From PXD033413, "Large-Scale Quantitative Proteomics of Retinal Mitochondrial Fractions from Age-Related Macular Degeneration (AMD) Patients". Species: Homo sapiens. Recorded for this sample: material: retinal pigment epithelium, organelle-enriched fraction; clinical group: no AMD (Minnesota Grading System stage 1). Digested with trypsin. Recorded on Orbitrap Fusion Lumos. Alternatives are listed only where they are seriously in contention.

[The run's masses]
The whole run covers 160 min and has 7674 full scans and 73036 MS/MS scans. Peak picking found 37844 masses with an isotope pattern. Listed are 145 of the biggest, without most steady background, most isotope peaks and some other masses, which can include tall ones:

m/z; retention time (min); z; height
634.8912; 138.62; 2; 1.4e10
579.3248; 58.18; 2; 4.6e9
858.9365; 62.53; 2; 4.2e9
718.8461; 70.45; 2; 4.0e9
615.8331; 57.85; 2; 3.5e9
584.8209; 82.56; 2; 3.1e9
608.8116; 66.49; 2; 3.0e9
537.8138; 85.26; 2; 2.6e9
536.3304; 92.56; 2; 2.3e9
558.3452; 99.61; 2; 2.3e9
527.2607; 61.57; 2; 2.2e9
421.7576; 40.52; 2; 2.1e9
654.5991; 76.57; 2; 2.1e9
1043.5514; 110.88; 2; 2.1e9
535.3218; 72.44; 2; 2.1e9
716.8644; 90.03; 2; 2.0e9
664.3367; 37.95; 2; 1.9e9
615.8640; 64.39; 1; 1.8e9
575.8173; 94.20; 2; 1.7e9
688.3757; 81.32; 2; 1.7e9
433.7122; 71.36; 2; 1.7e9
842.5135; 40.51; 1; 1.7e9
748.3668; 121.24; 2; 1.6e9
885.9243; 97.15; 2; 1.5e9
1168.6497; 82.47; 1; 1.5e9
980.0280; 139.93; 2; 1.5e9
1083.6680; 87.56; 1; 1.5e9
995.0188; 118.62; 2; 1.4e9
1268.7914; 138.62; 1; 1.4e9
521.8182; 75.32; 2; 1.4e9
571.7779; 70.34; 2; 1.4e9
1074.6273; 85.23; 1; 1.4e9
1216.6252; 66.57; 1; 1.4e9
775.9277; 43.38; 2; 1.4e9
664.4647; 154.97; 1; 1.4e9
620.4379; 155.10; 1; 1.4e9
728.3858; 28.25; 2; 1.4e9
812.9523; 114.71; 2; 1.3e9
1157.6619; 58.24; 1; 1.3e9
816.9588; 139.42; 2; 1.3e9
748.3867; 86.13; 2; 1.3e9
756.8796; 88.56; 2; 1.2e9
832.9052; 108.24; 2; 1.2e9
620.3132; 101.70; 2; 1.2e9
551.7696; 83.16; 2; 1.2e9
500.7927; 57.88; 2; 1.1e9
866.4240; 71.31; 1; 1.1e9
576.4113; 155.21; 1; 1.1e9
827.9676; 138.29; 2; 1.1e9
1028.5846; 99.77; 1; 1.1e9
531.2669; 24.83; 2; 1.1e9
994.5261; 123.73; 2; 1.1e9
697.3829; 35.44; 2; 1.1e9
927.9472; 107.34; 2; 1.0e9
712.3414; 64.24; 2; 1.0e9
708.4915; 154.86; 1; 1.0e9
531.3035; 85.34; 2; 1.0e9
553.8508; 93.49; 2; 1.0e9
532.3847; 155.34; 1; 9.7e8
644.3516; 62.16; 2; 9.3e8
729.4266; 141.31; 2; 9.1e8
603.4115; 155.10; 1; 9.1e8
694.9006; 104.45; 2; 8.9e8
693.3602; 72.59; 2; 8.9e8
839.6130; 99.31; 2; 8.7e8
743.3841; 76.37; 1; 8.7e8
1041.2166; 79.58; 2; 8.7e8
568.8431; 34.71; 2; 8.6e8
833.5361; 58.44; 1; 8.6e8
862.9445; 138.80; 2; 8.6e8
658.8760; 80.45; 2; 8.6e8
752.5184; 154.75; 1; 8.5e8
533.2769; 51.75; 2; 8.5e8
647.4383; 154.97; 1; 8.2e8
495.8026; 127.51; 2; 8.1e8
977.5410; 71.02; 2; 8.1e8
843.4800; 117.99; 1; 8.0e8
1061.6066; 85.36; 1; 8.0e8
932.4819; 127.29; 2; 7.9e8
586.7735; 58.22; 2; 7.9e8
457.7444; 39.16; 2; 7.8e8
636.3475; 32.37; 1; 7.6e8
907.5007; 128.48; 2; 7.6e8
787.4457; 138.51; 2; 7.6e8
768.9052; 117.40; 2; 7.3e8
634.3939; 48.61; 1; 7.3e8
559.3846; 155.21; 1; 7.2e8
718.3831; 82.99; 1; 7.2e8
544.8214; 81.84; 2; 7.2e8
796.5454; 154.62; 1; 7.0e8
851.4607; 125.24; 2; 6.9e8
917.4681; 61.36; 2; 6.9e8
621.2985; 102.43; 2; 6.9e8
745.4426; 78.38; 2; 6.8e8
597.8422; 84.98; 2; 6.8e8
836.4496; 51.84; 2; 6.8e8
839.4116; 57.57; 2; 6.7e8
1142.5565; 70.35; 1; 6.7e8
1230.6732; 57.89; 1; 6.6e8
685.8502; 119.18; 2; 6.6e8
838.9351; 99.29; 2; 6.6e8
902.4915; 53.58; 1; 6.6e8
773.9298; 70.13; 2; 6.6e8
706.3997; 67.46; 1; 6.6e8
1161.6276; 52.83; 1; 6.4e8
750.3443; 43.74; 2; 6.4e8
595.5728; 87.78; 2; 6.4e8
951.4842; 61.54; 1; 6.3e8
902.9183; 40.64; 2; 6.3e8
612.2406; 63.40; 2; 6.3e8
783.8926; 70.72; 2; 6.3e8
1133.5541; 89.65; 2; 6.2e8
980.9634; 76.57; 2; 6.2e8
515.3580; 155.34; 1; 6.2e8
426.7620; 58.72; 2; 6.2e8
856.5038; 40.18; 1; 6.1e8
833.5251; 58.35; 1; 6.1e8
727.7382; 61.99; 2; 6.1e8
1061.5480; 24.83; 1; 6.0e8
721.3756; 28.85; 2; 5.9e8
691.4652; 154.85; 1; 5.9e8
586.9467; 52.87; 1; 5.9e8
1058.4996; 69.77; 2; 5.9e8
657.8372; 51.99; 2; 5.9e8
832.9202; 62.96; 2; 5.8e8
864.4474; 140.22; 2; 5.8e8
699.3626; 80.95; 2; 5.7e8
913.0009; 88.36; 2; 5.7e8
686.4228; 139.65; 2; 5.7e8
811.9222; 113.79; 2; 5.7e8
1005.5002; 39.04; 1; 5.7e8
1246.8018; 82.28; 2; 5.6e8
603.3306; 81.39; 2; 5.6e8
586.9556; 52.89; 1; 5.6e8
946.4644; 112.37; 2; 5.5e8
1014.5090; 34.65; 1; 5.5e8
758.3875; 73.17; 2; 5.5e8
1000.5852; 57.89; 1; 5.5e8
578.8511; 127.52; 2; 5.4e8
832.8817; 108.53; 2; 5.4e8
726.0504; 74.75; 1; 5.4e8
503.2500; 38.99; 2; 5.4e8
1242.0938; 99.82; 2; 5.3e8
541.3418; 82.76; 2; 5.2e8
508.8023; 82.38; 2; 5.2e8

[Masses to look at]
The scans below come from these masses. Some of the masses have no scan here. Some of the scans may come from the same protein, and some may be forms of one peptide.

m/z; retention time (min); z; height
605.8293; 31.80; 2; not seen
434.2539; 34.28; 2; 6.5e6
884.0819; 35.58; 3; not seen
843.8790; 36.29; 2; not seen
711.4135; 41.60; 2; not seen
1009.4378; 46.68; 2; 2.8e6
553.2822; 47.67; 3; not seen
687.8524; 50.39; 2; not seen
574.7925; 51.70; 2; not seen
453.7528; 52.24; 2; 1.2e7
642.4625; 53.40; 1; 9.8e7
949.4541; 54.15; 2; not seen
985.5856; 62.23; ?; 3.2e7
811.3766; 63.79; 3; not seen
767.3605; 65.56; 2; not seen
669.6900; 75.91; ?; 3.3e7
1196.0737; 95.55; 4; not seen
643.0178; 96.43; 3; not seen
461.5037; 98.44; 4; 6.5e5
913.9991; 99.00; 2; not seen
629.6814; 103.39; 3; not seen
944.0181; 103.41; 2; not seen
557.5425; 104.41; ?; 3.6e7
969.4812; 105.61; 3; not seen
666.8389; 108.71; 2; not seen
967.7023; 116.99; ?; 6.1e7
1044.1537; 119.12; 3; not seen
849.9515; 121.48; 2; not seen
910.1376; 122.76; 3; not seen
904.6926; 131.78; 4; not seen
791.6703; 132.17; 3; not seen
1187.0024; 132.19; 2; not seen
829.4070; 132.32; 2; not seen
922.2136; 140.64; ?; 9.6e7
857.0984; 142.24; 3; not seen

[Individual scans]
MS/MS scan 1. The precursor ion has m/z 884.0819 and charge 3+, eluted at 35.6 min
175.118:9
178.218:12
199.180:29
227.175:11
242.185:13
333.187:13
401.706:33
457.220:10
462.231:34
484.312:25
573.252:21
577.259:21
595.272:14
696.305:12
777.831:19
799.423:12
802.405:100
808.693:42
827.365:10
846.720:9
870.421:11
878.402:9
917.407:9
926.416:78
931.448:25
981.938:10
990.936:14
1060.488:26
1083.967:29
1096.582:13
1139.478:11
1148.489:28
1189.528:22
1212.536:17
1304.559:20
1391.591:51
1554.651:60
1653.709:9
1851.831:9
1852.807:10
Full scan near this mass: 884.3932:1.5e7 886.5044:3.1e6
Proposed peptide: LLKEGEEPTVYSDEEEPKDESAR
Reliability: 99%
Peak labels:
175.118:9 (y1)
178.218:12 (unassigned)
199.180:29 (a2)
227.175:11 (b2)
242.185:13 (int LK)
333.187:13 (y3)
401.706:33 (y7^2)
457.220:10 (y8-H2O^2)
462.231:34 (y4)
484.312:25 (b4)
573.252:21 (unassigned)
577.259:21 (y5)
595.272:14 (y10^2)
696.305:12 (y12^2)
777.831:19 (y13^2)
799.423:12 (b7)
802.405:100 (y7)
808.693:42 (y21^3)
827.365:10 (y14^2)
846.720:9 (unassigned)
870.421:11 (unassigned)
878.402:9 (precursor-NH3^3)
917.407:9 (y16-H2O^2)
926.416:78 (y16^2)
931.448:25 (y8)
981.938:10 (y17-H2O^2)
990.936:14 (y17^2)
1060.488:26 (y9)
1083.967:29 (y19^2)
1096.582:13 (b10)
1139.478:11 (y20-H2O^2)
1148.489:28 (y20^2)
1189.528:22 (y10)
1212.536:17 (y21^2)
1304.559:20 (y11)
1391.591:51 (y12)
1554.651:60 (y13)
1653.709:9 (y14)
1851.831:9 (y16)
1852.807:10 (unassigned)

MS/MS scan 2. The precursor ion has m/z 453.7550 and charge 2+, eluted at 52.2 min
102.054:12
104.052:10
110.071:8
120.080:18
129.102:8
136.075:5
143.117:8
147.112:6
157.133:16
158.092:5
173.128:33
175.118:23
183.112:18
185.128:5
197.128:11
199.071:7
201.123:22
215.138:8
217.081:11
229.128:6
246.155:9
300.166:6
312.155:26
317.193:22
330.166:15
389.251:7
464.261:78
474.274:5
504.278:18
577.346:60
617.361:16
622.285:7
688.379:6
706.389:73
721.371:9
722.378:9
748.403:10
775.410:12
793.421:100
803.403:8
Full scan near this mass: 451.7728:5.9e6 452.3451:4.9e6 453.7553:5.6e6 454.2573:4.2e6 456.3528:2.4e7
Proposed peptide: LSEIFAAR
Reliability: 99%
Peak labels:
102.054:12 (immonium E)
104.052:10 (unassigned)
110.071:8 (unassigned)
120.080:18 (immonium F)
129.102:8 (unassigned)
136.075:5 (unassigned)
143.117:8 (unassigned)
147.112:6 (unassigned)
157.133:16 (unassigned)
158.092:5 (y1-NH3)
173.128:33 (a2)
175.118:23 (y1)
183.112:18 (b2-H2O)
185.128:5 (unassigned)
197.128:11 (unassigned)
199.071:7 (int SE-H2O)
201.123:22 (b2)
215.138:8 (unassigned)
217.081:11 (int SE)
229.128:6 (y2-NH3)
246.155:9 (y2)
300.166:6 (y3-NH3)
312.155:26 (b3-H2O)
317.193:22 (y3)
330.166:15 (b3)
389.251:7 (unassigned)
464.261:78 (y4)
474.274:5 (unassigned)
504.278:18 (unassigned)
577.346:60 (y5)
617.361:16 (unassigned)
622.285:7 (unassigned)
688.379:6 (y6-H2O)
706.389:73 (y6)
721.371:9 (unassigned)
722.378:9 (unassigned)
748.403:10 (unassigned)
775.410:12 (y7-H2O)
793.421:100 (y7)
803.403:8 (unassigned)

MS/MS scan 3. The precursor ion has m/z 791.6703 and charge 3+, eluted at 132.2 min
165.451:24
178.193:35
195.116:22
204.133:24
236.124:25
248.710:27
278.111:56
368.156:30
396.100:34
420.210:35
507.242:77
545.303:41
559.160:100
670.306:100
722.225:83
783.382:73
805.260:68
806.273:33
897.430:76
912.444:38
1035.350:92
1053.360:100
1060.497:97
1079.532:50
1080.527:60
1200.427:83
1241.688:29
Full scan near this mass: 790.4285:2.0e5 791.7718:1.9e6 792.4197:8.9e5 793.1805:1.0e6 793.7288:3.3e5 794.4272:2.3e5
Proposed peptide: C[+39.9949]HDYYTTEFLYNLYSSEGK
Reliability: 70%
Peak labels:
165.451:24 (unassigned)
178.193:35 (unassigned)
195.116:22 (unassigned)
204.133:24 (y2)
236.124:25 (unassigned)
248.710:27 (unassigned)
278.111:56 (int YN)
368.156:30 (unassigned)
396.100:34 (b3)
420.210:35 (y4)
507.242:77 (y5)
545.303:41 (unassigned)
559.160:100 (b4)
670.306:100 (y6)
722.225:83 (b5)
783.382:73 (y7)
805.260:68 (b6-H2O)
806.273:33 (unassigned)
897.430:76 (y8)
912.444:38 (unassigned)
1035.350:92 (b8-H2O)
1053.360:100 (b8)
1060.497:97 (y9)
1079.532:50 (unassigned)
1080.527:60 (unassigned)
1200.427:83 (b9)
1241.688:29 (unassigned)

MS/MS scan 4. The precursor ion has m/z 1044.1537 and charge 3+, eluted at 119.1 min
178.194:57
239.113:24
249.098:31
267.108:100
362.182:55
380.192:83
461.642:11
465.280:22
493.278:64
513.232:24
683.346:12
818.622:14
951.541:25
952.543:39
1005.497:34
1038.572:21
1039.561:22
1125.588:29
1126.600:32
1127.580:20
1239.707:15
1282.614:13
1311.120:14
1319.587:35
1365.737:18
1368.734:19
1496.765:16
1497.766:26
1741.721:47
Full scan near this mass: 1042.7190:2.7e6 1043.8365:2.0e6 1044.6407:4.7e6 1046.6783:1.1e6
Proposed peptide: HELLPSVNDITAVGPAHFYATNDHYFSD
Reliability: 60%
Peak labels:
178.194:57 (unassigned)
239.113:24 (a2)
249.098:31 (b2-H2O)
267.108:100 (b2)
362.182:55 (b3-H2O)
380.192:83 (b3)
461.642:11 (unassigned)
465.280:22 (a4)
493.278:64 (b4)
513.232:24 (int PSVND)
683.346:12 (unassigned)
818.622:14 (unassigned)
951.541:25 (unassigned)
952.543:39 (unassigned)
1005.497:34 (b9)
1038.572:21 (unassigned)
1039.561:22 (unassigned)
1125.588:29 (unassigned)
1126.600:32 (unassigned)
1127.580:20 (unassigned)
1239.707:15 (unassigned)
1282.614:13 (unassigned)
1311.120:14 (unassigned)
1319.587:35 (y24^2)
1365.737:18 (unassigned)
1368.734:19 (unassigned)
1496.765:16 (unassigned)
1497.766:26 (unassigned)
1741.721:47 (y15)

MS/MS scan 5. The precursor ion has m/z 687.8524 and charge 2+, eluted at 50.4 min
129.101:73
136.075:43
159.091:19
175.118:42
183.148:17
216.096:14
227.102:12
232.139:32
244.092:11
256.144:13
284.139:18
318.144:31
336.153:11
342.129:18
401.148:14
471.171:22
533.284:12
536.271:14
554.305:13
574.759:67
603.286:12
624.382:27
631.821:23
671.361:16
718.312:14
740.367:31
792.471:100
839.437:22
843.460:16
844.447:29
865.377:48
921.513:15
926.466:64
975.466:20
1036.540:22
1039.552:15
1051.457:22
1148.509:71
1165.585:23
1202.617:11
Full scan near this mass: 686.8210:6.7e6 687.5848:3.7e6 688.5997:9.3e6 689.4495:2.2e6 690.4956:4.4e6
Proposed peptide: ATYLSVADEHLR
Reliability: 99%
Peak labels:
129.101:73 (unassigned)
136.075:43 (immonium Y)
159.091:19 (unassigned)
175.118:42 (y1)
183.148:17 (unassigned)
216.096:14 (unassigned)
227.102:12 (unassigned)
232.139:32 (unassigned)
244.092:11 (unassigned)
256.144:13 (unassigned)
284.139:18 (unassigned)
318.144:31 (b3-H2O)
336.153:11 (b3)
342.129:18 (unassigned)
401.148:14 (unassigned)
471.171:22 (unassigned)
533.284:12 (unassigned)
536.271:14 (b5)
554.305:13 (y4)
574.759:67 (unassigned)
603.286:12 (unassigned)
624.382:27 (unassigned)
631.821:23 (unassigned)
671.361:16 (unassigned)
718.312:14 (unassigned)
740.367:31 (y6)
792.471:100 (unassigned)
839.437:22 (y7)
843.460:16 (unassigned)
844.447:29 (unassigned)
865.377:48 (unassigned)
921.513:15 (unassigned)
926.466:64 (y8)
975.466:20 (unassigned)
1036.540:22 (unassigned)
1039.552:15 (y9)
1051.457:22 (unassigned)
1148.509:71 (unassigned)
1165.585:23 (unassigned)
1202.617:11 (y10)

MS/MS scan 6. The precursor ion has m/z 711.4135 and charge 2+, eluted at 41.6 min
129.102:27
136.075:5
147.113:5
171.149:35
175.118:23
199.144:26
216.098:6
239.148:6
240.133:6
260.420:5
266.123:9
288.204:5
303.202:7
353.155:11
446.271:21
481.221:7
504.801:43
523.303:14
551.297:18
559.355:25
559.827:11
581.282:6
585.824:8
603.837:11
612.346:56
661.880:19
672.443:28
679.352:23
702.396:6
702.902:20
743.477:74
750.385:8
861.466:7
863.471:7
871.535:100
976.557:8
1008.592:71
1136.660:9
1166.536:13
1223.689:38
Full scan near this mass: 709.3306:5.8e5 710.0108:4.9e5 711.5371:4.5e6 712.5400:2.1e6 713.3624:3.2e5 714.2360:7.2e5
Proposed peptide: none found

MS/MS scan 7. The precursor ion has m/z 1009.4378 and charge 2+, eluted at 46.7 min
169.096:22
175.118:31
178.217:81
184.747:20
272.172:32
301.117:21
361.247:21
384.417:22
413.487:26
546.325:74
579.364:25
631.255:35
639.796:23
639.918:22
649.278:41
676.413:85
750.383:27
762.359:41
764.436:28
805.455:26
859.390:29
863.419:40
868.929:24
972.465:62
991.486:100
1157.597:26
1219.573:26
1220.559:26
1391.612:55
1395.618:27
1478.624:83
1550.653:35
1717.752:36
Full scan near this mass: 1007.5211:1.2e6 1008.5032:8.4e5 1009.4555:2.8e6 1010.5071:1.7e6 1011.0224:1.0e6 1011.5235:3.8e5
Proposed peptide: GDQPAASGDSDDD[-18.0106]EPPPLPR
Reliability: 10%
Also possible: GDQPAASGDSD[-18.0106]DDEPPPLPR (10%); GDQPAASGDSDD[-18.0106]DEPPPLPR (10%)
The doubt is over which residue is modified.
Peak labels (top candidate):
169.096:22 (unassigned)
175.118:31 (y1)
178.217:81 (unassigned)
184.747:20 (unassigned)
272.172:32 (y2)
301.117:21 (b3)
361.247:21 (unassigned)
384.417:22 (unassigned)
413.487:26 (unassigned)
546.325:74 (unassigned)
579.364:25 (y5)
631.255:35 (unassigned)
639.796:23 (unassigned)
639.918:22 (unassigned)
649.278:41 (unassigned)
676.413:85 (y6)
750.383:27 (unassigned)
762.359:41 (unassigned)
764.436:28 (unassigned)
805.455:26 (y7)
859.390:29 (y17^2)
863.419:40 (unassigned)
868.929:24 (unassigned)
972.465:62 (unassigned)
991.486:100 (unassigned)
1157.597:26 (unassigned)
1219.573:26 (y11)
1220.559:26 (unassigned)
1391.612:55 (y13)
1395.618:27 (unassigned)
1478.624:83 (y14)
1550.653:35 (unassigned)
1717.752:36 (y17)

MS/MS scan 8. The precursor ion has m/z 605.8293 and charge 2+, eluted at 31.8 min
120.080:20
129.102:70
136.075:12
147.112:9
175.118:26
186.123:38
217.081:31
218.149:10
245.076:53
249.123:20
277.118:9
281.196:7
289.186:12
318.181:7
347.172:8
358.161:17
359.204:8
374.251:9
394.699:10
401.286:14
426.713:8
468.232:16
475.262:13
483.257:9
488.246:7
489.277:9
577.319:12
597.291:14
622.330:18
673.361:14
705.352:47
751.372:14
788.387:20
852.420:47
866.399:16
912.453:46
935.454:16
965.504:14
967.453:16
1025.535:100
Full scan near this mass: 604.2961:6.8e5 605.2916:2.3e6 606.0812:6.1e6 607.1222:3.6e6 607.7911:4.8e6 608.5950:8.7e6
Proposed peptide: GKLD[-18.0106]GNQDLIR
Reliability: 45%
Also possible: GKLDGNQD[-18.0106]LIR (45%)
The doubt is over which residue is modified.
Peak labels (top candidate):
120.080:20 (unassigned)
129.102:70 (unassigned)
136.075:12 (unassigned)
147.112:9 (unassigned)
175.118:26 (y1)
186.123:38 (b2)
217.081:31 (unassigned)
218.149:10 (unassigned)
245.076:53 (unassigned)
249.123:20 (unassigned)
277.118:9 (unassigned)
281.196:7 (b3-H2O)
289.186:12 (unassigned)
318.181:7 (unassigned)
347.172:8 (unassigned)
358.161:17 (unassigned)
359.204:8 (unassigned)
374.251:9 (unassigned)
394.699:10 (unassigned)
401.286:14 (y3)
426.713:8 (unassigned)
468.232:16 (unassigned)
475.262:13 (unassigned)
483.257:9 (unassigned)
488.246:7 (unassigned)
489.277:9 (unassigned)
577.319:12 (y10^2)
597.291:14 (unassigned)
622.330:18 (unassigned)
673.361:14 (unassigned)
705.352:47 (unassigned)
751.372:14 (unassigned)
788.387:20 (unassigned)
852.420:47 (unassigned)
866.399:16 (unassigned)
912.453:46 (y8)
935.454:16 (unassigned)
965.504:14 (unassigned)
967.453:16 (unassigned)
1025.535:100 (y9)

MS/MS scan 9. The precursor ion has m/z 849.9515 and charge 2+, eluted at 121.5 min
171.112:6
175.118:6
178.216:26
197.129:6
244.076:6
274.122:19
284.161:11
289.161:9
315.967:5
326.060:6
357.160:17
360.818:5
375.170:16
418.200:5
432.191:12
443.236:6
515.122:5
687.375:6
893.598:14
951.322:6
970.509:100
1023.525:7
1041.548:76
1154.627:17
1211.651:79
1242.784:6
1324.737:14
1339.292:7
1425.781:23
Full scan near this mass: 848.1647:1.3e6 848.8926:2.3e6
Proposed peptide: IC[+57.0215]TIGIAPWGVIENR
Reliability: 99%
Peak labels:
171.112:6 (int IG)
175.118:6 (y1)
178.216:26 (unassigned)
197.129:6 (unassigned)
244.076:6 (unassigned)
274.122:19 (b2)
284.161:11 (unassigned)
289.161:9 (y2)
315.967:5 (unassigned)
326.060:6 (unassigned)
357.160:17 (b3-H2O)
360.818:5 (unassigned)
375.170:16 (b3)
418.200:5 (y3)
432.191:12 (int C[+57.0215]TIG)
443.236:6 (unassigned)
515.122:5 (unassigned)
687.375:6 (y6)
893.598:14 (unassigned)
951.322:6 (unassigned)
970.509:100 (y8)
1023.525:7 (y9-H2O)
1041.548:76 (y9)
1154.627:17 (y10)
1211.651:79 (y11)
1242.784:6 (unassigned)
1324.737:14 (y12)
1339.292:7 (unassigned)
1425.781:23 (y13)

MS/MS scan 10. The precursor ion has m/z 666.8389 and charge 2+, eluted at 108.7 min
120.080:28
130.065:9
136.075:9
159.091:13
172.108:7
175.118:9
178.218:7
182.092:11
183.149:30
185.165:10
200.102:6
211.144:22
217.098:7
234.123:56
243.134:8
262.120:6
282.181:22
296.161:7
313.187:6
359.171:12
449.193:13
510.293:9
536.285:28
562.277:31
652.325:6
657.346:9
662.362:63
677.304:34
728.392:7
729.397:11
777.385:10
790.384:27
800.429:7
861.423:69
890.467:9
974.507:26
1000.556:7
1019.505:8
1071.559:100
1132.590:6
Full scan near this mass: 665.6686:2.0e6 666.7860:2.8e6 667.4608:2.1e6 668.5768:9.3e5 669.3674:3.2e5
Proposed peptide: NFPLALDLGC[+57.0215]GR
Reliability: 99%
Peak labels:
120.080:28 (immonium F)
130.065:9 (unassigned)
136.075:9 (unassigned)
159.091:13 (unassigned)
172.108:7 (unassigned)
175.118:9 (y1)
178.218:7 (unassigned)
182.092:11 (unassigned)
183.149:30 (int PL-CO)
185.165:10 (unassigned)
200.102:6 (unassigned)
211.144:22 (int PL)
217.098:7 (unassigned)
234.123:56 (a2)
243.134:8 (unassigned)
262.120:6 (b2)
282.181:22 (int PLA)
296.161:7 (unassigned)
313.187:6 (unassigned)
359.171:12 (b3)
449.193:13 (y4)
510.293:9 (int PLALD)
536.285:28 (y10^2)
562.277:31 (y5)
652.325:6 (unassigned)
657.346:9 (unassigned)
662.362:63 (unassigned)
677.304:34 (y6)
728.392:7 (unassigned)
729.397:11 (unassigned)
777.385:10 (unassigned)
790.384:27 (y7)
800.429:7 (unassigned)
861.423:69 (y8)
890.467:9 (unassigned)
974.507:26 (y9)
1000.556:7 (unassigned)
1019.505:8 (unassigned)
1071.559:100 (y10)
1132.590:6 (unassigned)

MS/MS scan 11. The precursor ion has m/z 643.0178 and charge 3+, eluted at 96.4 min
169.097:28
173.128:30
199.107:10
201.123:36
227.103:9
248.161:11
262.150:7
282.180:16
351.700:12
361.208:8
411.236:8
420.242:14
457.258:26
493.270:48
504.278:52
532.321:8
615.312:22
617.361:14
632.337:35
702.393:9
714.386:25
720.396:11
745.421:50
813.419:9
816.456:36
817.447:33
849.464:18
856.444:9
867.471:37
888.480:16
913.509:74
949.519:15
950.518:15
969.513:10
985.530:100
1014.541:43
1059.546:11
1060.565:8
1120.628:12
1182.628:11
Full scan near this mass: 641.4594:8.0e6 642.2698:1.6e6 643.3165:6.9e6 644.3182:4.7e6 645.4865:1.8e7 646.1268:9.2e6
Proposed peptide: no reliable match

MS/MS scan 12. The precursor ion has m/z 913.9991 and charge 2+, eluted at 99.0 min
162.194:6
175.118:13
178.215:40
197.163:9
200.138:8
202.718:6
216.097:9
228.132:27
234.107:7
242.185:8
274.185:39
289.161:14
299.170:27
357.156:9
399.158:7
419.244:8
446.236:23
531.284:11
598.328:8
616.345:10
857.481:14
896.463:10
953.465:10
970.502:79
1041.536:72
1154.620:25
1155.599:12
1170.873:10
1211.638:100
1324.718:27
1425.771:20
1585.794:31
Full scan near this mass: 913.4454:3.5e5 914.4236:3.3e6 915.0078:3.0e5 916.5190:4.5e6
Compared with scan 9, the neutral mass is about 128.10 Da heavier. Recurring here: scan 9's y1, y2, y8, y9, y10, y11, y12 and y13.
Proposed peptide: KIC[+57.0215]TIGIAPWGVIENR
Reliability: 99%
Peak labels:
162.194:6 (unassigned)
175.118:13 (y1)
178.215:40 (unassigned)
197.163:9 (unassigned)
200.138:8 (unassigned)
202.718:6 (unassigned)
216.097:9 (unassigned)
228.132:27 (unassigned)
234.107:7 (unassigned)
242.185:8 (b2)
274.185:39 (unassigned)
289.161:14 (y2)
299.170:27 (unassigned)
357.156:9 (unassigned)
399.158:7 (unassigned)
419.244:8 (unassigned)
446.236:23 (unassigned)
531.284:11 (y4)
598.328:8 (b5-H2O)
616.345:10 (b5)
857.481:14 (b8)
896.463:10 (unassigned)
953.465:10 (y8-NH3)
970.502:79 (y8)
1041.536:72 (y9)
1154.620:25 (y10)
1155.599:12 (unassigned)
1170.873:10 (unassigned)
1211.638:100 (y11)
1324.718:27 (y12)
1425.771:20 (y13)
1585.794:31 (y14)

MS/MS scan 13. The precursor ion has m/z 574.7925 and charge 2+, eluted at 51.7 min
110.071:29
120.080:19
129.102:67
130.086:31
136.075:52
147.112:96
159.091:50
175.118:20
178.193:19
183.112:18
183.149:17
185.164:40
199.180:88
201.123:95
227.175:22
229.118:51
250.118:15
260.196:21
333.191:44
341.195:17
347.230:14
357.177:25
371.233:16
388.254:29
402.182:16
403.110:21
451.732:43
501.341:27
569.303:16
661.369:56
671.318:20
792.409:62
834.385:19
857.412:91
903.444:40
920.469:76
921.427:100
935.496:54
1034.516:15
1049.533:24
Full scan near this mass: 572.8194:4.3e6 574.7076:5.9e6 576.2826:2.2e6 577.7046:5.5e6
Proposed peptide: VEQMC[+57.0215]IQIK
Reliability: 99%
Peak labels:
110.071:29 (unassigned)
120.080:19 (unassigned)
129.102:67 (y1-H2O)
130.086:31 (y1-NH3)
136.075:52 (unassigned)
147.112:96 (y1)
159.091:50 (unassigned)
175.118:20 (unassigned)
178.193:19 (unassigned)
183.112:18 (unassigned)
183.149:17 (unassigned)
185.164:40 (unassigned)
199.180:88 (unassigned)
201.123:95 (a2)
227.175:22 (unassigned)
229.118:51 (b2)
250.118:15 (unassigned)
260.196:21 (y2)
333.191:44 (unassigned)
341.195:17 (unassigned)
347.230:14 (unassigned)
357.177:25 (b3)
371.233:16 (y3-NH3)
388.254:29 (y3)
402.182:16 (int C[+57.0215]IQ)
403.110:21 (unassigned)
451.732:43 (unassigned)
501.341:27 (y4)
569.303:16 (unassigned)
661.369:56 (y5)
671.318:20 (unassigned)
792.409:62 (y6)
834.385:19 (unassigned)
857.412:91 (unassigned)
903.444:40 (y7-NH3)
920.469:76 (y7)
921.427:100 (unassigned)
935.496:54 (unassigned)
1034.516:15 (unassigned)
1049.533:24 (unassigned)

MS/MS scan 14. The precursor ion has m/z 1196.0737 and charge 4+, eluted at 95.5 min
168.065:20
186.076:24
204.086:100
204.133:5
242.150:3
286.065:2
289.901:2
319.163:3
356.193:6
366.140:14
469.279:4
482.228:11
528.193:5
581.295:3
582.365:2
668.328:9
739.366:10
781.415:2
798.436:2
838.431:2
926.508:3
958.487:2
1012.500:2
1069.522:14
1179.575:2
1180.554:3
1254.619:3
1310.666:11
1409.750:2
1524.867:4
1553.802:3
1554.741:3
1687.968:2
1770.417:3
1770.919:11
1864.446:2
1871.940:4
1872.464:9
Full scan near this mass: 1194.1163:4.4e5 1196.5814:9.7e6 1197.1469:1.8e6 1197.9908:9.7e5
Proposed peptide: none found

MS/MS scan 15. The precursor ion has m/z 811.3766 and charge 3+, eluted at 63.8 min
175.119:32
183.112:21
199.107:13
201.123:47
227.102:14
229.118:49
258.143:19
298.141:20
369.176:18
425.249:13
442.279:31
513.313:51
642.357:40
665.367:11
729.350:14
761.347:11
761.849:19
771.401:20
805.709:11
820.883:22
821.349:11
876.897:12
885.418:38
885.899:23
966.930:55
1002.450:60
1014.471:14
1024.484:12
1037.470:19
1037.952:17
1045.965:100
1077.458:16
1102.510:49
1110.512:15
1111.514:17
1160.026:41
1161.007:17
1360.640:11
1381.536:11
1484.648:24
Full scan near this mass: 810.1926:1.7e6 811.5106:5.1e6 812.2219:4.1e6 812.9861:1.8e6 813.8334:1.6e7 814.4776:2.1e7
Proposed peptide: LDLSAYERPEEDENEEAPVAR
Reliability: 99%
Peak labels:
175.119:32 (y1)
183.112:21 (unassigned)
199.107:13 (int PE-CO)
201.123:47 (a2)
227.102:14 (int PE)
229.118:49 (b2)
258.143:19 (unassigned)
298.141:20 (int EAP)
369.176:18 (unassigned)
425.249:13 (y4-NH3)
442.279:31 (y4)
513.313:51 (y5)
642.357:40 (y6)
665.367:11 (unassigned)
729.350:14 (unassigned)
761.347:11 (unassigned)
761.849:19 (unassigned)
771.401:20 (y7)
805.709:11 (precursor-NH3^3)
820.883:22 (y14^2)
821.349:11 (unassigned)
876.897:12 (y15-NH3^2)
885.418:38 (unassigned)
885.899:23 (unassigned)
966.930:55 (y16^2)
1002.450:60 (y17^2)
1014.471:14 (unassigned)
1024.484:12 (unassigned)
1037.470:19 (unassigned)
1037.952:17 (unassigned)
1045.965:100 (y18^2)
1077.458:16 (unassigned)
1102.510:49 (y19^2)
1110.512:15 (unassigned)
1111.514:17 (unassigned)
1160.026:41 (y20^2)
1161.007:17 (unassigned)
1360.640:11 (unassigned)
1381.536:11 (unassigned)
1484.648:24 (y13)

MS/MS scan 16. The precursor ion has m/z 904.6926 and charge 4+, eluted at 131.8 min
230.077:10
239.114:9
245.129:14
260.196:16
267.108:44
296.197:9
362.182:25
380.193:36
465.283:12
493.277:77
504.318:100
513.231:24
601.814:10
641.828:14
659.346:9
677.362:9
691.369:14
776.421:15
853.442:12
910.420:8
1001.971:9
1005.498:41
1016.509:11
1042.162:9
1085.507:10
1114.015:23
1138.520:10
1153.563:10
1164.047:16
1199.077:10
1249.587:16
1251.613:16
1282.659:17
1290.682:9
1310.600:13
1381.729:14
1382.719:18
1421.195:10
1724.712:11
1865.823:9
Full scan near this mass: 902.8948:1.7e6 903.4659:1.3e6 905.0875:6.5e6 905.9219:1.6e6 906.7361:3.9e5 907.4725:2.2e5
Proposed peptide: HELLPSVNDITAVGPAHFYATNDHYFSDPFLK
Reliability: 99%
Peak labels:
230.077:10 (int ND)
239.114:9 (a2)
245.129:14 (int PF)
260.196:16 (y2)
267.108:44 (b2)
296.197:9 (unassigned)
362.182:25 (b3-H2O)
380.193:36 (b3)
465.283:12 (a4)
493.277:77 (b4)
504.318:100 (y4)
513.231:24 (int PSVND)
601.814:10 (unassigned)
641.828:14 (unassigned)
659.346:9 (b6-H2O)
677.362:9 (b6)
691.369:14 (unassigned)
776.421:15 (b7)
853.442:12 (y7)
910.420:8 (unassigned)
1001.971:9 (unassigned)
1005.498:41 (b9)
1016.509:11 (y8)
1042.162:9 (unassigned)
1085.507:10 (y18^2)
1114.015:23 (y19^2)
1138.520:10 (unassigned)
1153.563:10 (y9)
1164.047:16 (unassigned)
1199.077:10 (y21^2)
1249.587:16 (y22^2)
1251.613:16 (unassigned)
1282.659:17 (unassigned)
1290.682:9 (b12)
1310.600:13 (unassigned)
1381.729:14 (unassigned)
1382.719:18 (unassigned)
1421.195:10 (unassigned)
1724.712:11 (unassigned)
1865.823:9 (unassigned)

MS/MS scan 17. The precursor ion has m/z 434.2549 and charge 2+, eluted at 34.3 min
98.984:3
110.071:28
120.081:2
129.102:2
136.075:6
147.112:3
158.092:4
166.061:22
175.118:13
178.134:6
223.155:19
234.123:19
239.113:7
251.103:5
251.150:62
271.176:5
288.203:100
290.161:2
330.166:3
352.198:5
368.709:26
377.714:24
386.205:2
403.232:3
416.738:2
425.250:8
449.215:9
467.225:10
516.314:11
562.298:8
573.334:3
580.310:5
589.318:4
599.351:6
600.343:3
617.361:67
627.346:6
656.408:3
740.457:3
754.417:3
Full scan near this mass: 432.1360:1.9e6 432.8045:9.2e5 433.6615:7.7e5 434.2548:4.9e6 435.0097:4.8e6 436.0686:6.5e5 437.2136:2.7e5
Proposed peptide: LHTLDLR
Reliability: 99%
Peak labels:
98.984:3 (unassigned)
110.071:28 (immonium H)
120.081:2 (unassigned)
129.102:2 (unassigned)
136.075:6 (unassigned)
147.112:3 (unassigned)
158.092:4 (y1-NH3)
166.061:22 (unassigned)
175.118:13 (y1)
178.134:6 (unassigned)
223.155:19 (a2)
234.123:19 (unassigned)
239.113:7 (int HT)
251.103:5 (unassigned)
251.150:62 (b2)
271.176:5 (y2-NH3)
288.203:100 (y2)
290.161:2 (unassigned)
330.166:3 (int TLD)
352.198:5 (b3)
368.709:26 (y6-H2O^2)
377.714:24 (y6^2)
386.205:2 (y3-NH3)
403.232:3 (y3)
416.738:2 (unassigned)
425.250:8 (precursor-H2O^2)
449.215:9 (unassigned)
467.225:10 (int HTLD)
516.314:11 (y4)
562.298:8 (b5-H2O)
573.334:3 (unassigned)
580.310:5 (b5)
589.318:4 (unassigned)
599.351:6 (y5-H2O)
600.343:3 (unassigned)
617.361:67 (y5)
627.346:6 (unassigned)
656.408:3 (unassigned)
740.457:3 (unassigned)
754.417:3 (y6)

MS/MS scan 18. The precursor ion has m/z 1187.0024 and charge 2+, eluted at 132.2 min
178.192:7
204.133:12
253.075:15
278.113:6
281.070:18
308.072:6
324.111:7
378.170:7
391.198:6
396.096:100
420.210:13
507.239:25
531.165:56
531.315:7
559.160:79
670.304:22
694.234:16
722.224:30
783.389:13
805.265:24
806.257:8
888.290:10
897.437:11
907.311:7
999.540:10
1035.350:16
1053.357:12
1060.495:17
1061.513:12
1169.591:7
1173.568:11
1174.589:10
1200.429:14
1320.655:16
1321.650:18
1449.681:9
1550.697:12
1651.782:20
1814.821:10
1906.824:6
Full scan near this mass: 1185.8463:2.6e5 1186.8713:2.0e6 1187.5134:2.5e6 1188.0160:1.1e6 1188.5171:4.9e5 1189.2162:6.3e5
Proposed peptide: C[+39.9949]HDYYTTEFLYNLYSSEGK
Reliability: 75%
Peak labels:
178.192:7 (unassigned)
204.133:12 (y2)
253.075:15 (a2)
278.113:6 (int YN)
281.070:18 (b2)
308.072:6 (unassigned)
324.111:7 (unassigned)
378.170:7 (unassigned)
391.198:6 (int LYN)
396.096:100 (b3)
420.210:13 (y4)
507.239:25 (y5)
531.165:56 (a4)
531.315:7 (unassigned)
559.160:79 (b4)
670.304:22 (y6)
694.234:16 (unassigned)
722.224:30 (b5)
783.389:13 (y7)
805.265:24 (b6-H2O)
806.257:8 (unassigned)
888.290:10 (unassigned)
897.437:11 (y8)
907.311:7 (unassigned)
999.540:10 (unassigned)
1035.350:16 (b8-H2O)
1053.357:12 (b8)
1060.495:17 (y9)
1061.513:12 (unassigned)
1169.591:7 (unassigned)
1173.568:11 (y10)
1174.589:10 (unassigned)
1200.429:14 (b9)
1320.655:16 (y11)
1321.650:18 (y11 isotope)
1449.681:9 (y12)
1550.697:12 (unassigned)
1651.782:20 (y14)
1814.821:10 (unassigned)
1906.824:6 (unassigned)

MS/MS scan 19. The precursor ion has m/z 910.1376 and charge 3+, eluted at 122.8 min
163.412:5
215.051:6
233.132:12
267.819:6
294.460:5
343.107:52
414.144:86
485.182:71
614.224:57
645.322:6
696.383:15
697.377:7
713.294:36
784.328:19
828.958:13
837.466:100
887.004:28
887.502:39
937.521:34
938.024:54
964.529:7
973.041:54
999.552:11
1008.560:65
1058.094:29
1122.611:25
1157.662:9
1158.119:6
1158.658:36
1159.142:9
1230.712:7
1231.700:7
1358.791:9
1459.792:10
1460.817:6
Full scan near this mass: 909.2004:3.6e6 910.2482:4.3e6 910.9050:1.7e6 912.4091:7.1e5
Proposed peptide: C[+39.9949]AQAAEVAATVPGAGVGNVGLRPPMVPR
Reliability: 40%
Peak labels:
163.412:5 (unassigned)
215.051:6 (b2)
233.132:12 (unassigned)
267.819:6 (unassigned)
294.460:5 (unassigned)
343.107:52 (b3)
414.144:86 (b4)
485.182:71 (b5)
614.224:57 (b6)
645.322:6 (unassigned)
696.383:15 (y6)
697.377:7 (unassigned)
713.294:36 (b7)
784.328:19 (b8)
828.958:13 (y17-NH3^2)
837.466:100 (y17^2)
887.004:28 (y18^2)
887.502:39 (y18^2 isotope)
937.521:34 (y19^2)
938.024:54 (y19^2 isotope)
964.529:7 (y20-NH3^2)
973.041:54 (y20^2)
999.552:11 (y21-H2O^2)
1008.560:65 (y21^2)
1058.094:29 (y22^2)
1122.611:25 (y23^2)
1157.662:9 (unassigned)
1158.119:6 (y24^2)
1158.658:36 (unassigned)
1159.142:9 (unassigned)
1230.712:7 (unassigned)
1231.700:7 (unassigned)
1358.791:9 (unassigned)
1459.792:10 (unassigned)
1460.817:6 (unassigned)

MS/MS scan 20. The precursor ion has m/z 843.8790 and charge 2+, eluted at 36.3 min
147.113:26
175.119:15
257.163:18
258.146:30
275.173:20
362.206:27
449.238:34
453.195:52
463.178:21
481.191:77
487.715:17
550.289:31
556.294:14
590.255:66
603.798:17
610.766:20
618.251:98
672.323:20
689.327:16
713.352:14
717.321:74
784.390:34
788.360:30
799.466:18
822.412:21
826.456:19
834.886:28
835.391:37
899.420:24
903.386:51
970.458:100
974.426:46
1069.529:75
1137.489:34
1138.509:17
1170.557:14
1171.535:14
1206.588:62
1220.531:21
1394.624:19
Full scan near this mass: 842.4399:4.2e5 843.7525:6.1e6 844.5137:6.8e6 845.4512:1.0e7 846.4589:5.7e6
Proposed peptide: C[+39.9949]LSHHVADAYTSSQK
Reliability: 70%
Peak labels:
147.113:26 (y1)
175.119:15 (unassigned)
257.163:18 (y2-H2O)
258.146:30 (y2-NH3)
275.173:20 (y2)
362.206:27 (y3)
449.238:34 (y4)
453.195:52 (a4)
463.178:21 (b4-H2O)
481.191:77 (b4)
487.715:17 (b9^2)
550.289:31 (y5)
556.294:14 (unassigned)
590.255:66 (a5)
603.798:17 (y11^2)
610.766:20 (b11-H2O^2)
618.251:98 (b5)
672.323:20 (y12^2)
689.327:16 (a6)
713.352:14 (y6)
717.321:74 (b6)
784.390:34 (y7)
788.360:30 (b7)
799.466:18 (unassigned)
822.412:21 (unassigned)
826.456:19 (unassigned)
834.886:28 (precursor-H2O^2)
835.391:37 (precursor-H2O^2 isotope)
899.420:24 (y8)
903.386:51 (b8)
970.458:100 (y9)
974.426:46 (b9)
1069.529:75 (y10)
1137.489:34 (b10)
1138.509:17 (unassigned)
1170.557:14 (unassigned)
1171.535:14 (unassigned)
1206.588:62 (y11)
1220.531:21 (b11-H2O)
1394.624:19 (unassigned)

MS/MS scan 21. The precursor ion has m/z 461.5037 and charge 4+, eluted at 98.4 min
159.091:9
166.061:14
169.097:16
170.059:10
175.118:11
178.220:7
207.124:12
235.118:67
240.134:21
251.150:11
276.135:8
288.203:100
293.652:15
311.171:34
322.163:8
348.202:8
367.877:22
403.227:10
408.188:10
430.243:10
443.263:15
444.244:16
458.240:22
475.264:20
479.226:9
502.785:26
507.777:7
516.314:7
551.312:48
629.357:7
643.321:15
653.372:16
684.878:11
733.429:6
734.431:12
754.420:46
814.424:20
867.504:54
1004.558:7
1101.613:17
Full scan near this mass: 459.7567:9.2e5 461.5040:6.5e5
Proposed peptide: PAAAFQGVPHLTHLDLR
Reliability: 99%
Peak labels:
159.091:9 (unassigned)
166.061:14 (unassigned)
169.097:16 (b2)
170.059:10 (unassigned)
175.118:11 (y1)
178.220:7 (unassigned)
207.124:12 (int PH-CO)
235.118:67 (int PH)
240.134:21 (b3)
251.150:11 (int HL)
276.135:8 (int FQ)
288.203:100 (y2)
293.652:15 (unassigned)
311.171:34 (b4)
322.163:8 (unassigned)
348.202:8 (int PHL)
367.877:22 (y9^3)
403.227:10 (y3)
408.188:10 (unassigned)
430.243:10 (a5)
443.263:15 (unassigned)
444.244:16 (unassigned)
458.240:22 (b5)
475.264:20 (unassigned)
479.226:9 (unassigned)
502.785:26 (y8^2)
507.777:7 (unassigned)
516.314:7 (y4)
551.312:48 (y9^2)
629.357:7 (y11^2)
643.321:15 (b7)
653.372:16 (y5)
684.878:11 (y12-NH3^2)
733.429:6 (unassigned)
734.431:12 (unassigned)
754.420:46 (y6)
814.424:20 (unassigned)
867.504:54 (y7)
1004.558:7 (y8)
1101.613:17 (y9)

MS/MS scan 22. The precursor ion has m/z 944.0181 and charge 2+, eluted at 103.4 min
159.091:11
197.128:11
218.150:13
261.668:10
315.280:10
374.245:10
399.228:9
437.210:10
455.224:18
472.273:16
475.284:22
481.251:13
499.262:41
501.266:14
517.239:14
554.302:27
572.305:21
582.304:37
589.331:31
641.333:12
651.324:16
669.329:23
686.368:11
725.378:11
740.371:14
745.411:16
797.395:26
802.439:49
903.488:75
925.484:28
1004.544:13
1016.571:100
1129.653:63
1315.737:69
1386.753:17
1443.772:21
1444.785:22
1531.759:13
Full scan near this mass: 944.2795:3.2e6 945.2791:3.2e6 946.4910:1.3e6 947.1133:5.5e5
Proposed peptide: AAVTTGAWILTGGVNTGVAK
Reliability: 99%
Peak labels:
159.091:11 (immonium W)
197.128:11 (unassigned)
218.150:13 (y2)
261.668:10 (unassigned)
315.280:10 (unassigned)
374.245:10 (y4)
399.228:9 (unassigned)
437.210:10 (unassigned)
455.224:18 (unassigned)
472.273:16 (unassigned)
475.284:22 (y5)
481.251:13 (unassigned)
499.262:41 (unassigned)
501.266:14 (b6)
517.239:14 (unassigned)
554.302:27 (b7-H2O)
572.305:21 (b7)
582.304:37 (unassigned)
589.331:31 (y6)
641.333:12 (unassigned)
651.324:16 (unassigned)
669.329:23 (unassigned)
686.368:11 (unassigned)
725.378:11 (unassigned)
740.371:14 (b8-H2O)
745.411:16 (y8)
797.395:26 (unassigned)
802.439:49 (y9)
903.488:75 (y10)
925.484:28 (unassigned)
1004.544:13 (unassigned)
1016.571:100 (y11)
1129.653:63 (y12)
1315.737:69 (y13)
1386.753:17 (y14)
1443.772:21 (y15)
1444.785:22 (y15 isotope)
1531.759:13 (unassigned)

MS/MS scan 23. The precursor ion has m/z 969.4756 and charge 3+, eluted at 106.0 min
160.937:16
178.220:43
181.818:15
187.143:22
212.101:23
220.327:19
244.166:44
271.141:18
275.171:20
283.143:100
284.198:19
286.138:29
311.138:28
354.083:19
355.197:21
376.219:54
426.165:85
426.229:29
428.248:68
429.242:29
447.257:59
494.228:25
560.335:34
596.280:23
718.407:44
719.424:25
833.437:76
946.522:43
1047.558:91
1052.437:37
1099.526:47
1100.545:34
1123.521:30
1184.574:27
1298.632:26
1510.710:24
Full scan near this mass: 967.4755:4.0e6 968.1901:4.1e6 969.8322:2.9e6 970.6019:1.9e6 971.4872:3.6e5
Proposed peptide: YFDLGLPNRD[-18.0106]QTDDQVTIDSALATQK
Reliability: 25%
Also possible: YFDLGLPNRDQTD[-18.0106]DQVTIDSALATQK (25%); YFDLGLPNRDQTDD[-18.0106]QVTIDSALATQK (25%); YFDLGLPNRDQT[-18.0106]DDQVTIDSALATQK (10%)
The doubt is over which residue is modified.
Peak labels (top candidate):
160.937:16 (unassigned)
178.220:43 (unassigned)
181.818:15 (unassigned)
187.143:22 (unassigned)
212.101:23 (int PN)
220.327:19 (unassigned)
244.166:44 (unassigned)
271.141:18 (unassigned)
275.171:20 (y2)
283.143:100 (a2)
284.198:19 (int LGL)
286.138:29 (int DLG)
311.138:28 (b2)
354.083:19 (unassigned)
355.197:21 (unassigned)
376.219:54 (y3)
426.165:85 (b3)
426.229:29 (unassigned)
428.248:68 (unassigned)
429.242:29 (y4-H2O)
447.257:59 (y4)
494.228:25 (unassigned)
560.335:34 (y5)
596.280:23 (b5)
718.407:44 (y7)
719.424:25 (unassigned)
833.437:76 (y8)
946.522:43 (y9)
1047.558:91 (y10)
1052.437:37 (unassigned)
1099.526:47 (y20^2)
1100.545:34 (unassigned)
1123.521:30 (unassigned)
1184.574:27 (y22^2)
1298.632:26 (y24^2)
1510.710:24 (unassigned)

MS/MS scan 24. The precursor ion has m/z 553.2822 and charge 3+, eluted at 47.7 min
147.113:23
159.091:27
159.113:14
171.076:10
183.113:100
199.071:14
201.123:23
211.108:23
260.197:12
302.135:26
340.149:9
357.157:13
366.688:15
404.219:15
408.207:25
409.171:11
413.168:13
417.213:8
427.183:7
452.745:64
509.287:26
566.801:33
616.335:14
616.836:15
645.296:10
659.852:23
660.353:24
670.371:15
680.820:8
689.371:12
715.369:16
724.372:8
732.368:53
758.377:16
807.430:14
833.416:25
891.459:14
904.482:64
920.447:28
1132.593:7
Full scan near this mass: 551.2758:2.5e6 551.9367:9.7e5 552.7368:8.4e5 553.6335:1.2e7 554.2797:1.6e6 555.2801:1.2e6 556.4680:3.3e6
Proposed peptide: [-18.0106]-EVESVDLPHC[+57.0215]HLIK
Reliability: 75%
Peak labels:
147.113:23 (y1)
159.091:27 (unassigned)
159.113:14 (unassigned)
171.076:10 (unassigned)
183.113:100 (a2)
199.071:14 (unassigned)
201.123:23 (unassigned)
211.108:23 (b2)
260.197:12 (y2)
302.135:26 (int SVD)
340.149:9 (b3)
357.157:13 (unassigned)
366.688:15 (unassigned)
404.219:15 (y6^2)
408.207:25 (unassigned)
409.171:11 (b4-H2O)
413.168:13 (unassigned)
417.213:8 (unassigned)
427.183:7 (b4)
452.745:64 (y7^2)
509.287:26 (y8^2)
566.801:33 (y9^2)
616.335:14 (y10^2)
616.836:15 (y10^2 isotope)
645.296:10 (int PHC[+57.0215]HL)
659.852:23 (y11^2)
660.353:24 (y11^2 isotope)
670.371:15 (y5)
680.820:8 (unassigned)
689.371:12 (unassigned)
715.369:16 (y12-H2O^2)
724.372:8 (y12^2)
732.368:53 (unassigned)
758.377:16 (int PHC[+57.0215]HLI)
807.430:14 (y6)
833.416:25 (unassigned)
891.459:14 (unassigned)
904.482:64 (y7)
920.447:28 (unassigned)
1132.593:7 (y9)

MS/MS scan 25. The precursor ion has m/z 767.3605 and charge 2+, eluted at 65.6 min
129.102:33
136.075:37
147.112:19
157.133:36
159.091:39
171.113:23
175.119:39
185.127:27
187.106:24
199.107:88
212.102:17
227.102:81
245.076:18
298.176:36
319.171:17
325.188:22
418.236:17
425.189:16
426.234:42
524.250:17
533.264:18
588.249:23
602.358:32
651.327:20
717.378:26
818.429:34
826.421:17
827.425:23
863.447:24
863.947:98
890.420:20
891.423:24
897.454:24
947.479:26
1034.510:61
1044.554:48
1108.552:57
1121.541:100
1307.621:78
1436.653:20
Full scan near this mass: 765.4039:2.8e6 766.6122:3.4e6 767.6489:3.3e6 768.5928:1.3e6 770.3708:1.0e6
Proposed peptide: PEWSSETDALVGSR
Reliability: 99%
Peak labels:
129.102:33 (unassigned)
136.075:37 (unassigned)
147.112:19 (unassigned)
157.133:36 (int AL-CO)
159.091:39 (immonium W)
171.113:23 (unassigned)
175.119:39 (y1)
185.127:27 (int AL)
187.106:24 (unassigned)
199.107:88 (a2)
212.102:17 (unassigned)
227.102:81 (b2)
245.076:18 (unassigned)
298.176:36 (unassigned)
319.171:17 (y3)
325.188:22 (unassigned)
418.236:17 (y4)
425.189:16 (unassigned)
426.234:42 (unassigned)
524.250:17 (unassigned)
533.264:18 (unassigned)
588.249:23 (unassigned)
602.358:32 (y6)
651.327:20 (unassigned)
717.378:26 (y7)
818.429:34 (y8)
826.421:17 (unassigned)
827.425:23 (unassigned)
863.447:24 (unassigned)
863.947:98 (unassigned)
890.420:20 (unassigned)
891.423:24 (unassigned)
897.454:24 (unassigned)
947.479:26 (y9)
1034.510:61 (y10)
1044.554:48 (unassigned)
1108.552:57 (unassigned)
1121.541:100 (y11)
1307.621:78 (y12)
1436.653:20 (y13)

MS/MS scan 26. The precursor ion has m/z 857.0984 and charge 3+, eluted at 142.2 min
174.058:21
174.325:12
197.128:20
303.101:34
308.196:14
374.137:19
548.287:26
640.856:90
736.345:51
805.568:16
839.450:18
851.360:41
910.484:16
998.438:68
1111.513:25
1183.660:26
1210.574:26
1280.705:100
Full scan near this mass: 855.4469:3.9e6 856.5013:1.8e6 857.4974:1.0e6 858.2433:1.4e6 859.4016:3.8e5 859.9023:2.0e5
Proposed peptide: [+42.0106]-MEAGPSGAAAGAYLPPLQQVFQAPR
Reliability: 60%
Peak labels:
174.058:21 (b1)
174.325:12 (unassigned)
197.128:20 (unassigned)
303.101:34 (b2)
308.196:14 (int LPP)
374.137:19 (b3)
548.287:26 (unassigned)
640.856:90 (y11^2)
736.345:51 (unassigned)
805.568:16 (unassigned)
839.450:18 (unassigned)
851.360:41 (unassigned)
910.484:16 (unassigned)
998.438:68 (unassigned)
1111.513:25 (unassigned)
1183.660:26 (y10)
1210.574:26 (unassigned)
1280.705:100 (y11)

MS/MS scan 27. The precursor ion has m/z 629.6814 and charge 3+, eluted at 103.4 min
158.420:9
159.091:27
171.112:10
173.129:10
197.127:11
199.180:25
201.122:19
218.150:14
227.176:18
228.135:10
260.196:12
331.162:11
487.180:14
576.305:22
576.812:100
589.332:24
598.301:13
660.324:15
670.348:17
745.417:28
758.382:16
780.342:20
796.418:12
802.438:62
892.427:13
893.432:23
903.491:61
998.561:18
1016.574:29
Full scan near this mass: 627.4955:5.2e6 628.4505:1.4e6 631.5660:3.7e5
The same neutral mass as scan 22, in a different charge state and at about the same time. The peaks in common include scan 22's y2, y6, y8, y9, y10 and y11.
Proposed peptide: AAVTTGAWILTGGVNTGVAK
Reliability: 90%
Peak labels:
158.420:9 (unassigned)
159.091:27 (immonium W)
171.112:10 (int AV)
173.129:10 (unassigned)
197.127:11 (unassigned)
199.180:25 (int IL-CO)
201.122:19 (y2-NH3)
218.150:14 (y2)
227.176:18 (int IL)
228.135:10 (int GVA)
260.196:12 (unassigned)
331.162:11 (int TTGA)
487.180:14 (unassigned)
576.305:22 (unassigned)
576.812:100 (unassigned)
589.332:24 (y6)
598.301:13 (unassigned)
660.324:15 (unassigned)
670.348:17 (unassigned)
745.417:28 (y8)
758.382:16 (b8)
780.342:20 (unassigned)
796.418:12 (unassigned)
802.438:62 (y9)
892.427:13 (unassigned)
893.432:23 (unassigned)
903.491:61 (y10)
998.561:18 (y11-H2O)
1016.574:29 (y11)

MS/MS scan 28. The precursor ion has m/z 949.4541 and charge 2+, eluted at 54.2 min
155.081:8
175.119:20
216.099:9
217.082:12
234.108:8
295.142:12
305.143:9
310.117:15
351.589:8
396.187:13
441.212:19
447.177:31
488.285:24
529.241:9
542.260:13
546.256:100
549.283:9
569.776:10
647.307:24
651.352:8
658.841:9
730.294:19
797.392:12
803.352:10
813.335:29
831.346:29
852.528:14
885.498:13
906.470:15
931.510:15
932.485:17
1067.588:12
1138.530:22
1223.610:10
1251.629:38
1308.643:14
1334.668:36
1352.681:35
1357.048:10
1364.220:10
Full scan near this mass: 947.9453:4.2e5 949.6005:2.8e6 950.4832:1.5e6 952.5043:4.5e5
Proposed peptide: S[+27.9949]GHHPGETPPLITPGSAQS
Reliability: 50%
Also possible: [+27.9949]-SGHHPGETPPLITPGSAQS (40%)
The doubt is over which residue is modified.
Peak labels (top candidate):
155.081:8 (int PG)
175.119:20 (unassigned)
216.099:9 (y2-H2O)
217.082:12 (y2-NH3)
234.108:8 (y2)
295.142:12 (unassigned)
305.143:9 (y3)
310.117:15 (b3)
351.589:8 (unassigned)
396.187:13 (unassigned)
441.212:19 (int PGSAQ)
447.177:31 (b4)
488.285:24 (unassigned)
529.241:9 (unassigned)
542.260:13 (unassigned)
546.256:100 (y6)
549.283:9 (unassigned)
569.776:10 (b11^2)
647.307:24 (y7)
651.352:8 (unassigned)
658.841:9 (unassigned)
730.294:19 (b7)
797.392:12 (b16^2)
803.352:10 (a8)
813.335:29 (b8-H2O)
831.346:29 (b8)
852.528:14 (unassigned)
885.498:13 (unassigned)
906.470:15 (unassigned)
931.510:15 (unassigned)
932.485:17 (unassigned)
1067.588:12 (y11)
1138.530:22 (b11)
1223.610:10 (unassigned)
1251.629:38 (b12)
1308.643:14 (unassigned)
1334.668:36 (b13-H2O)
1352.681:35 (b13)
1357.048:10 (unassigned)
1364.220:10 (unassigned)

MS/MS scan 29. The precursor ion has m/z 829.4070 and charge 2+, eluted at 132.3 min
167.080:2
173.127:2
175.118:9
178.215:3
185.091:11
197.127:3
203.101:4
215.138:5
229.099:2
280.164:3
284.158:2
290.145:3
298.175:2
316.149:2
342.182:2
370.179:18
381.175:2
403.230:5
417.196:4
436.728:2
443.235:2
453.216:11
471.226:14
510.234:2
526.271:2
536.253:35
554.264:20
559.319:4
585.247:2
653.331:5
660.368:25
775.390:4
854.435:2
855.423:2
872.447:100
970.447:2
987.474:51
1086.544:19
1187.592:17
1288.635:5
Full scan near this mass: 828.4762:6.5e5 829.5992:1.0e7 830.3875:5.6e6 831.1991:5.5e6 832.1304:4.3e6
Proposed peptide: C[+39.9949]ILTTVDPDTGVIDR
Reliability: 70%
Peak labels:
167.080:2 (unassigned)
173.127:2 (unassigned)
175.118:9 (y1)
178.215:3 (unassigned)
185.091:11 (int TT-H2O)
197.127:3 (int LT-H2O)
203.101:4 (int TT)
215.138:5 (int LT)
229.099:2 (a2)
280.164:3 (unassigned)
284.158:2 (unassigned)
290.145:3 (y2)
298.175:2 (unassigned)
316.149:2 (int TVD)
342.182:2 (a3)
370.179:18 (b3)
381.175:2 (unassigned)
403.230:5 (y3)
417.196:4 (int TTVD)
436.728:2 (y8^2)
443.235:2 (a4)
453.216:11 (b4-H2O)
471.226:14 (b4)
510.234:2 (unassigned)
526.271:2 (unassigned)
536.253:35 (unassigned)
554.264:20 (b5-H2O)
559.319:4 (y5)
585.247:2 (unassigned)
653.331:5 (b6-H2O)
660.368:25 (y6)
775.390:4 (y7)
854.435:2 (y8-H2O)
855.423:2 (y8-NH3)
872.447:100 (y8)
970.447:2 (y9-NH3)
987.474:51 (y9)
1086.544:19 (y10)
1187.592:17 (y11)
1288.635:5 (y12)

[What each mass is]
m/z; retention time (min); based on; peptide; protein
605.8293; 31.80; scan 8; GKLD[-18.0106]GNQDLIR (site uncertain); IDH2
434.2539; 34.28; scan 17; LHTLDLR; CHADL (or a close relative)
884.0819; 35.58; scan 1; LLKEGEEPTVYSDEEEPKDESAR; PGRMC1
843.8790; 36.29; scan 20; C[+39.9949]LSHHVADAYTSSQK (uncertain); TOR1AIP2, if the peptide is right
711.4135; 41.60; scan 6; no label; -
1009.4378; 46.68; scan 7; GDQPAASGDSDDD[-18.0106]EPPPLPR (only a guess); PGRMC1, if the peptide is right
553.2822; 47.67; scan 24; [-18.0106]-EVESVDLPHC[+57.0215]HLIK (uncertain); PON2, if the peptide is right
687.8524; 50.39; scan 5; ATYLSVADEHLR; TTYH2
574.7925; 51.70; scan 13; VEQMC[+57.0215]IQIK; TRPM7
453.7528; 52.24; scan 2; LSEIFAAR; TTYH2
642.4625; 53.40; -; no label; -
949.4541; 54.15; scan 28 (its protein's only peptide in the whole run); S[+27.9949]GHHPGETPPLITPGSAQS (site uncertain); FXYD3 (rests on one peptide)
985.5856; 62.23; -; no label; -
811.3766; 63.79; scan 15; LDLSAYERPEEDENEEAPVAR; WDR81
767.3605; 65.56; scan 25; PEWSSETDALVGSR; TMEM179B
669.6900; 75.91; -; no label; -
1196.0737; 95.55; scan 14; no label; -
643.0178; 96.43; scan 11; no label; -
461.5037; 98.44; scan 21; PAAAFQGVPHLTHLDLR; CHADL
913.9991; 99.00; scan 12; KIC[+57.0215]TIGIAPWGVIENR; TRPM7
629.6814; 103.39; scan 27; AAVTTGAWILTGGVNTGVAK; TRPM7
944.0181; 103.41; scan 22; AAVTTGAWILTGGVNTGVAK; TRPM7
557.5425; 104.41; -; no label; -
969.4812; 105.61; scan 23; YFDLGLPNRD[-18.0106]QTDDQVTIDSALATQK (site uncertain); IDH2
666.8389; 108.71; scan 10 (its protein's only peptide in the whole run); NFPLALDLGC[+57.0215]GR; NDUFAF5 (rests on one peptide)
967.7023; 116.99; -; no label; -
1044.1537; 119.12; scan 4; HELLPSVNDITAVGPAHFYATNDHYFSD (uncertain); PON2, if the peptide is right
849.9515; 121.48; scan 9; IC[+57.0215]TIGIAPWGVIENR; TRPM7
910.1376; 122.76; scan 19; C[+39.9949]AQAAEVAATVPGAGVGNVGLRPPMVPR (only a guess); LPCAT2, if the peptide is right
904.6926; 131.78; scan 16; HELLPSVNDITAVGPAHFYATNDHYFSDPFLK; PON2
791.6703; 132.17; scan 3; C[+39.9949]HDYYTTEFLYNLYSSEGK (uncertain); PFKL, if the peptide is right
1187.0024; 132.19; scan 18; C[+39.9949]HDYYTTEFLYNLYSSEGK (uncertain); PFKL, if the peptide is right
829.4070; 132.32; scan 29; C[+39.9949]ILTTVDPDTGVIDR (uncertain); MTARC2, if the peptide is right
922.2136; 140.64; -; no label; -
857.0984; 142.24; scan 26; [+42.0106]-MEAGPSGAAAGAYLPPLQQVFQAPR (uncertain); AGO1, if the peptide is right

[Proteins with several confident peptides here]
- Scans 2 and 5: 2 peptides of Protein tweety homolog 2 (TTYH2, Q9BSA4). These scans cover residues 157-164 and 515-526 of its 534 residues.
- Scans 8 and 23: 2 peptides of Isocitrate dehydrogenase [NADP], mitochondrial (IDH2, P48735). These scans cover residues 81-106 and 383-393 of its 452 residues.
- Scans 9, 12, 13, 22 and 27: 4 peptides of Transient receptor potential cation channel subfamily M member 7 (TRPM7, Q96QT4). These scans cover residues 163-182, 198-213 and 1204-1212 of its 1865 residues.
- Scans 17 and 21: 2 peptides of Chondroadherin-like protein (CHADL, Q6NUI6). These scans cover residues 78-94 and 280-286 of its 762 residues. 1 of the peptides could also come from a close relative.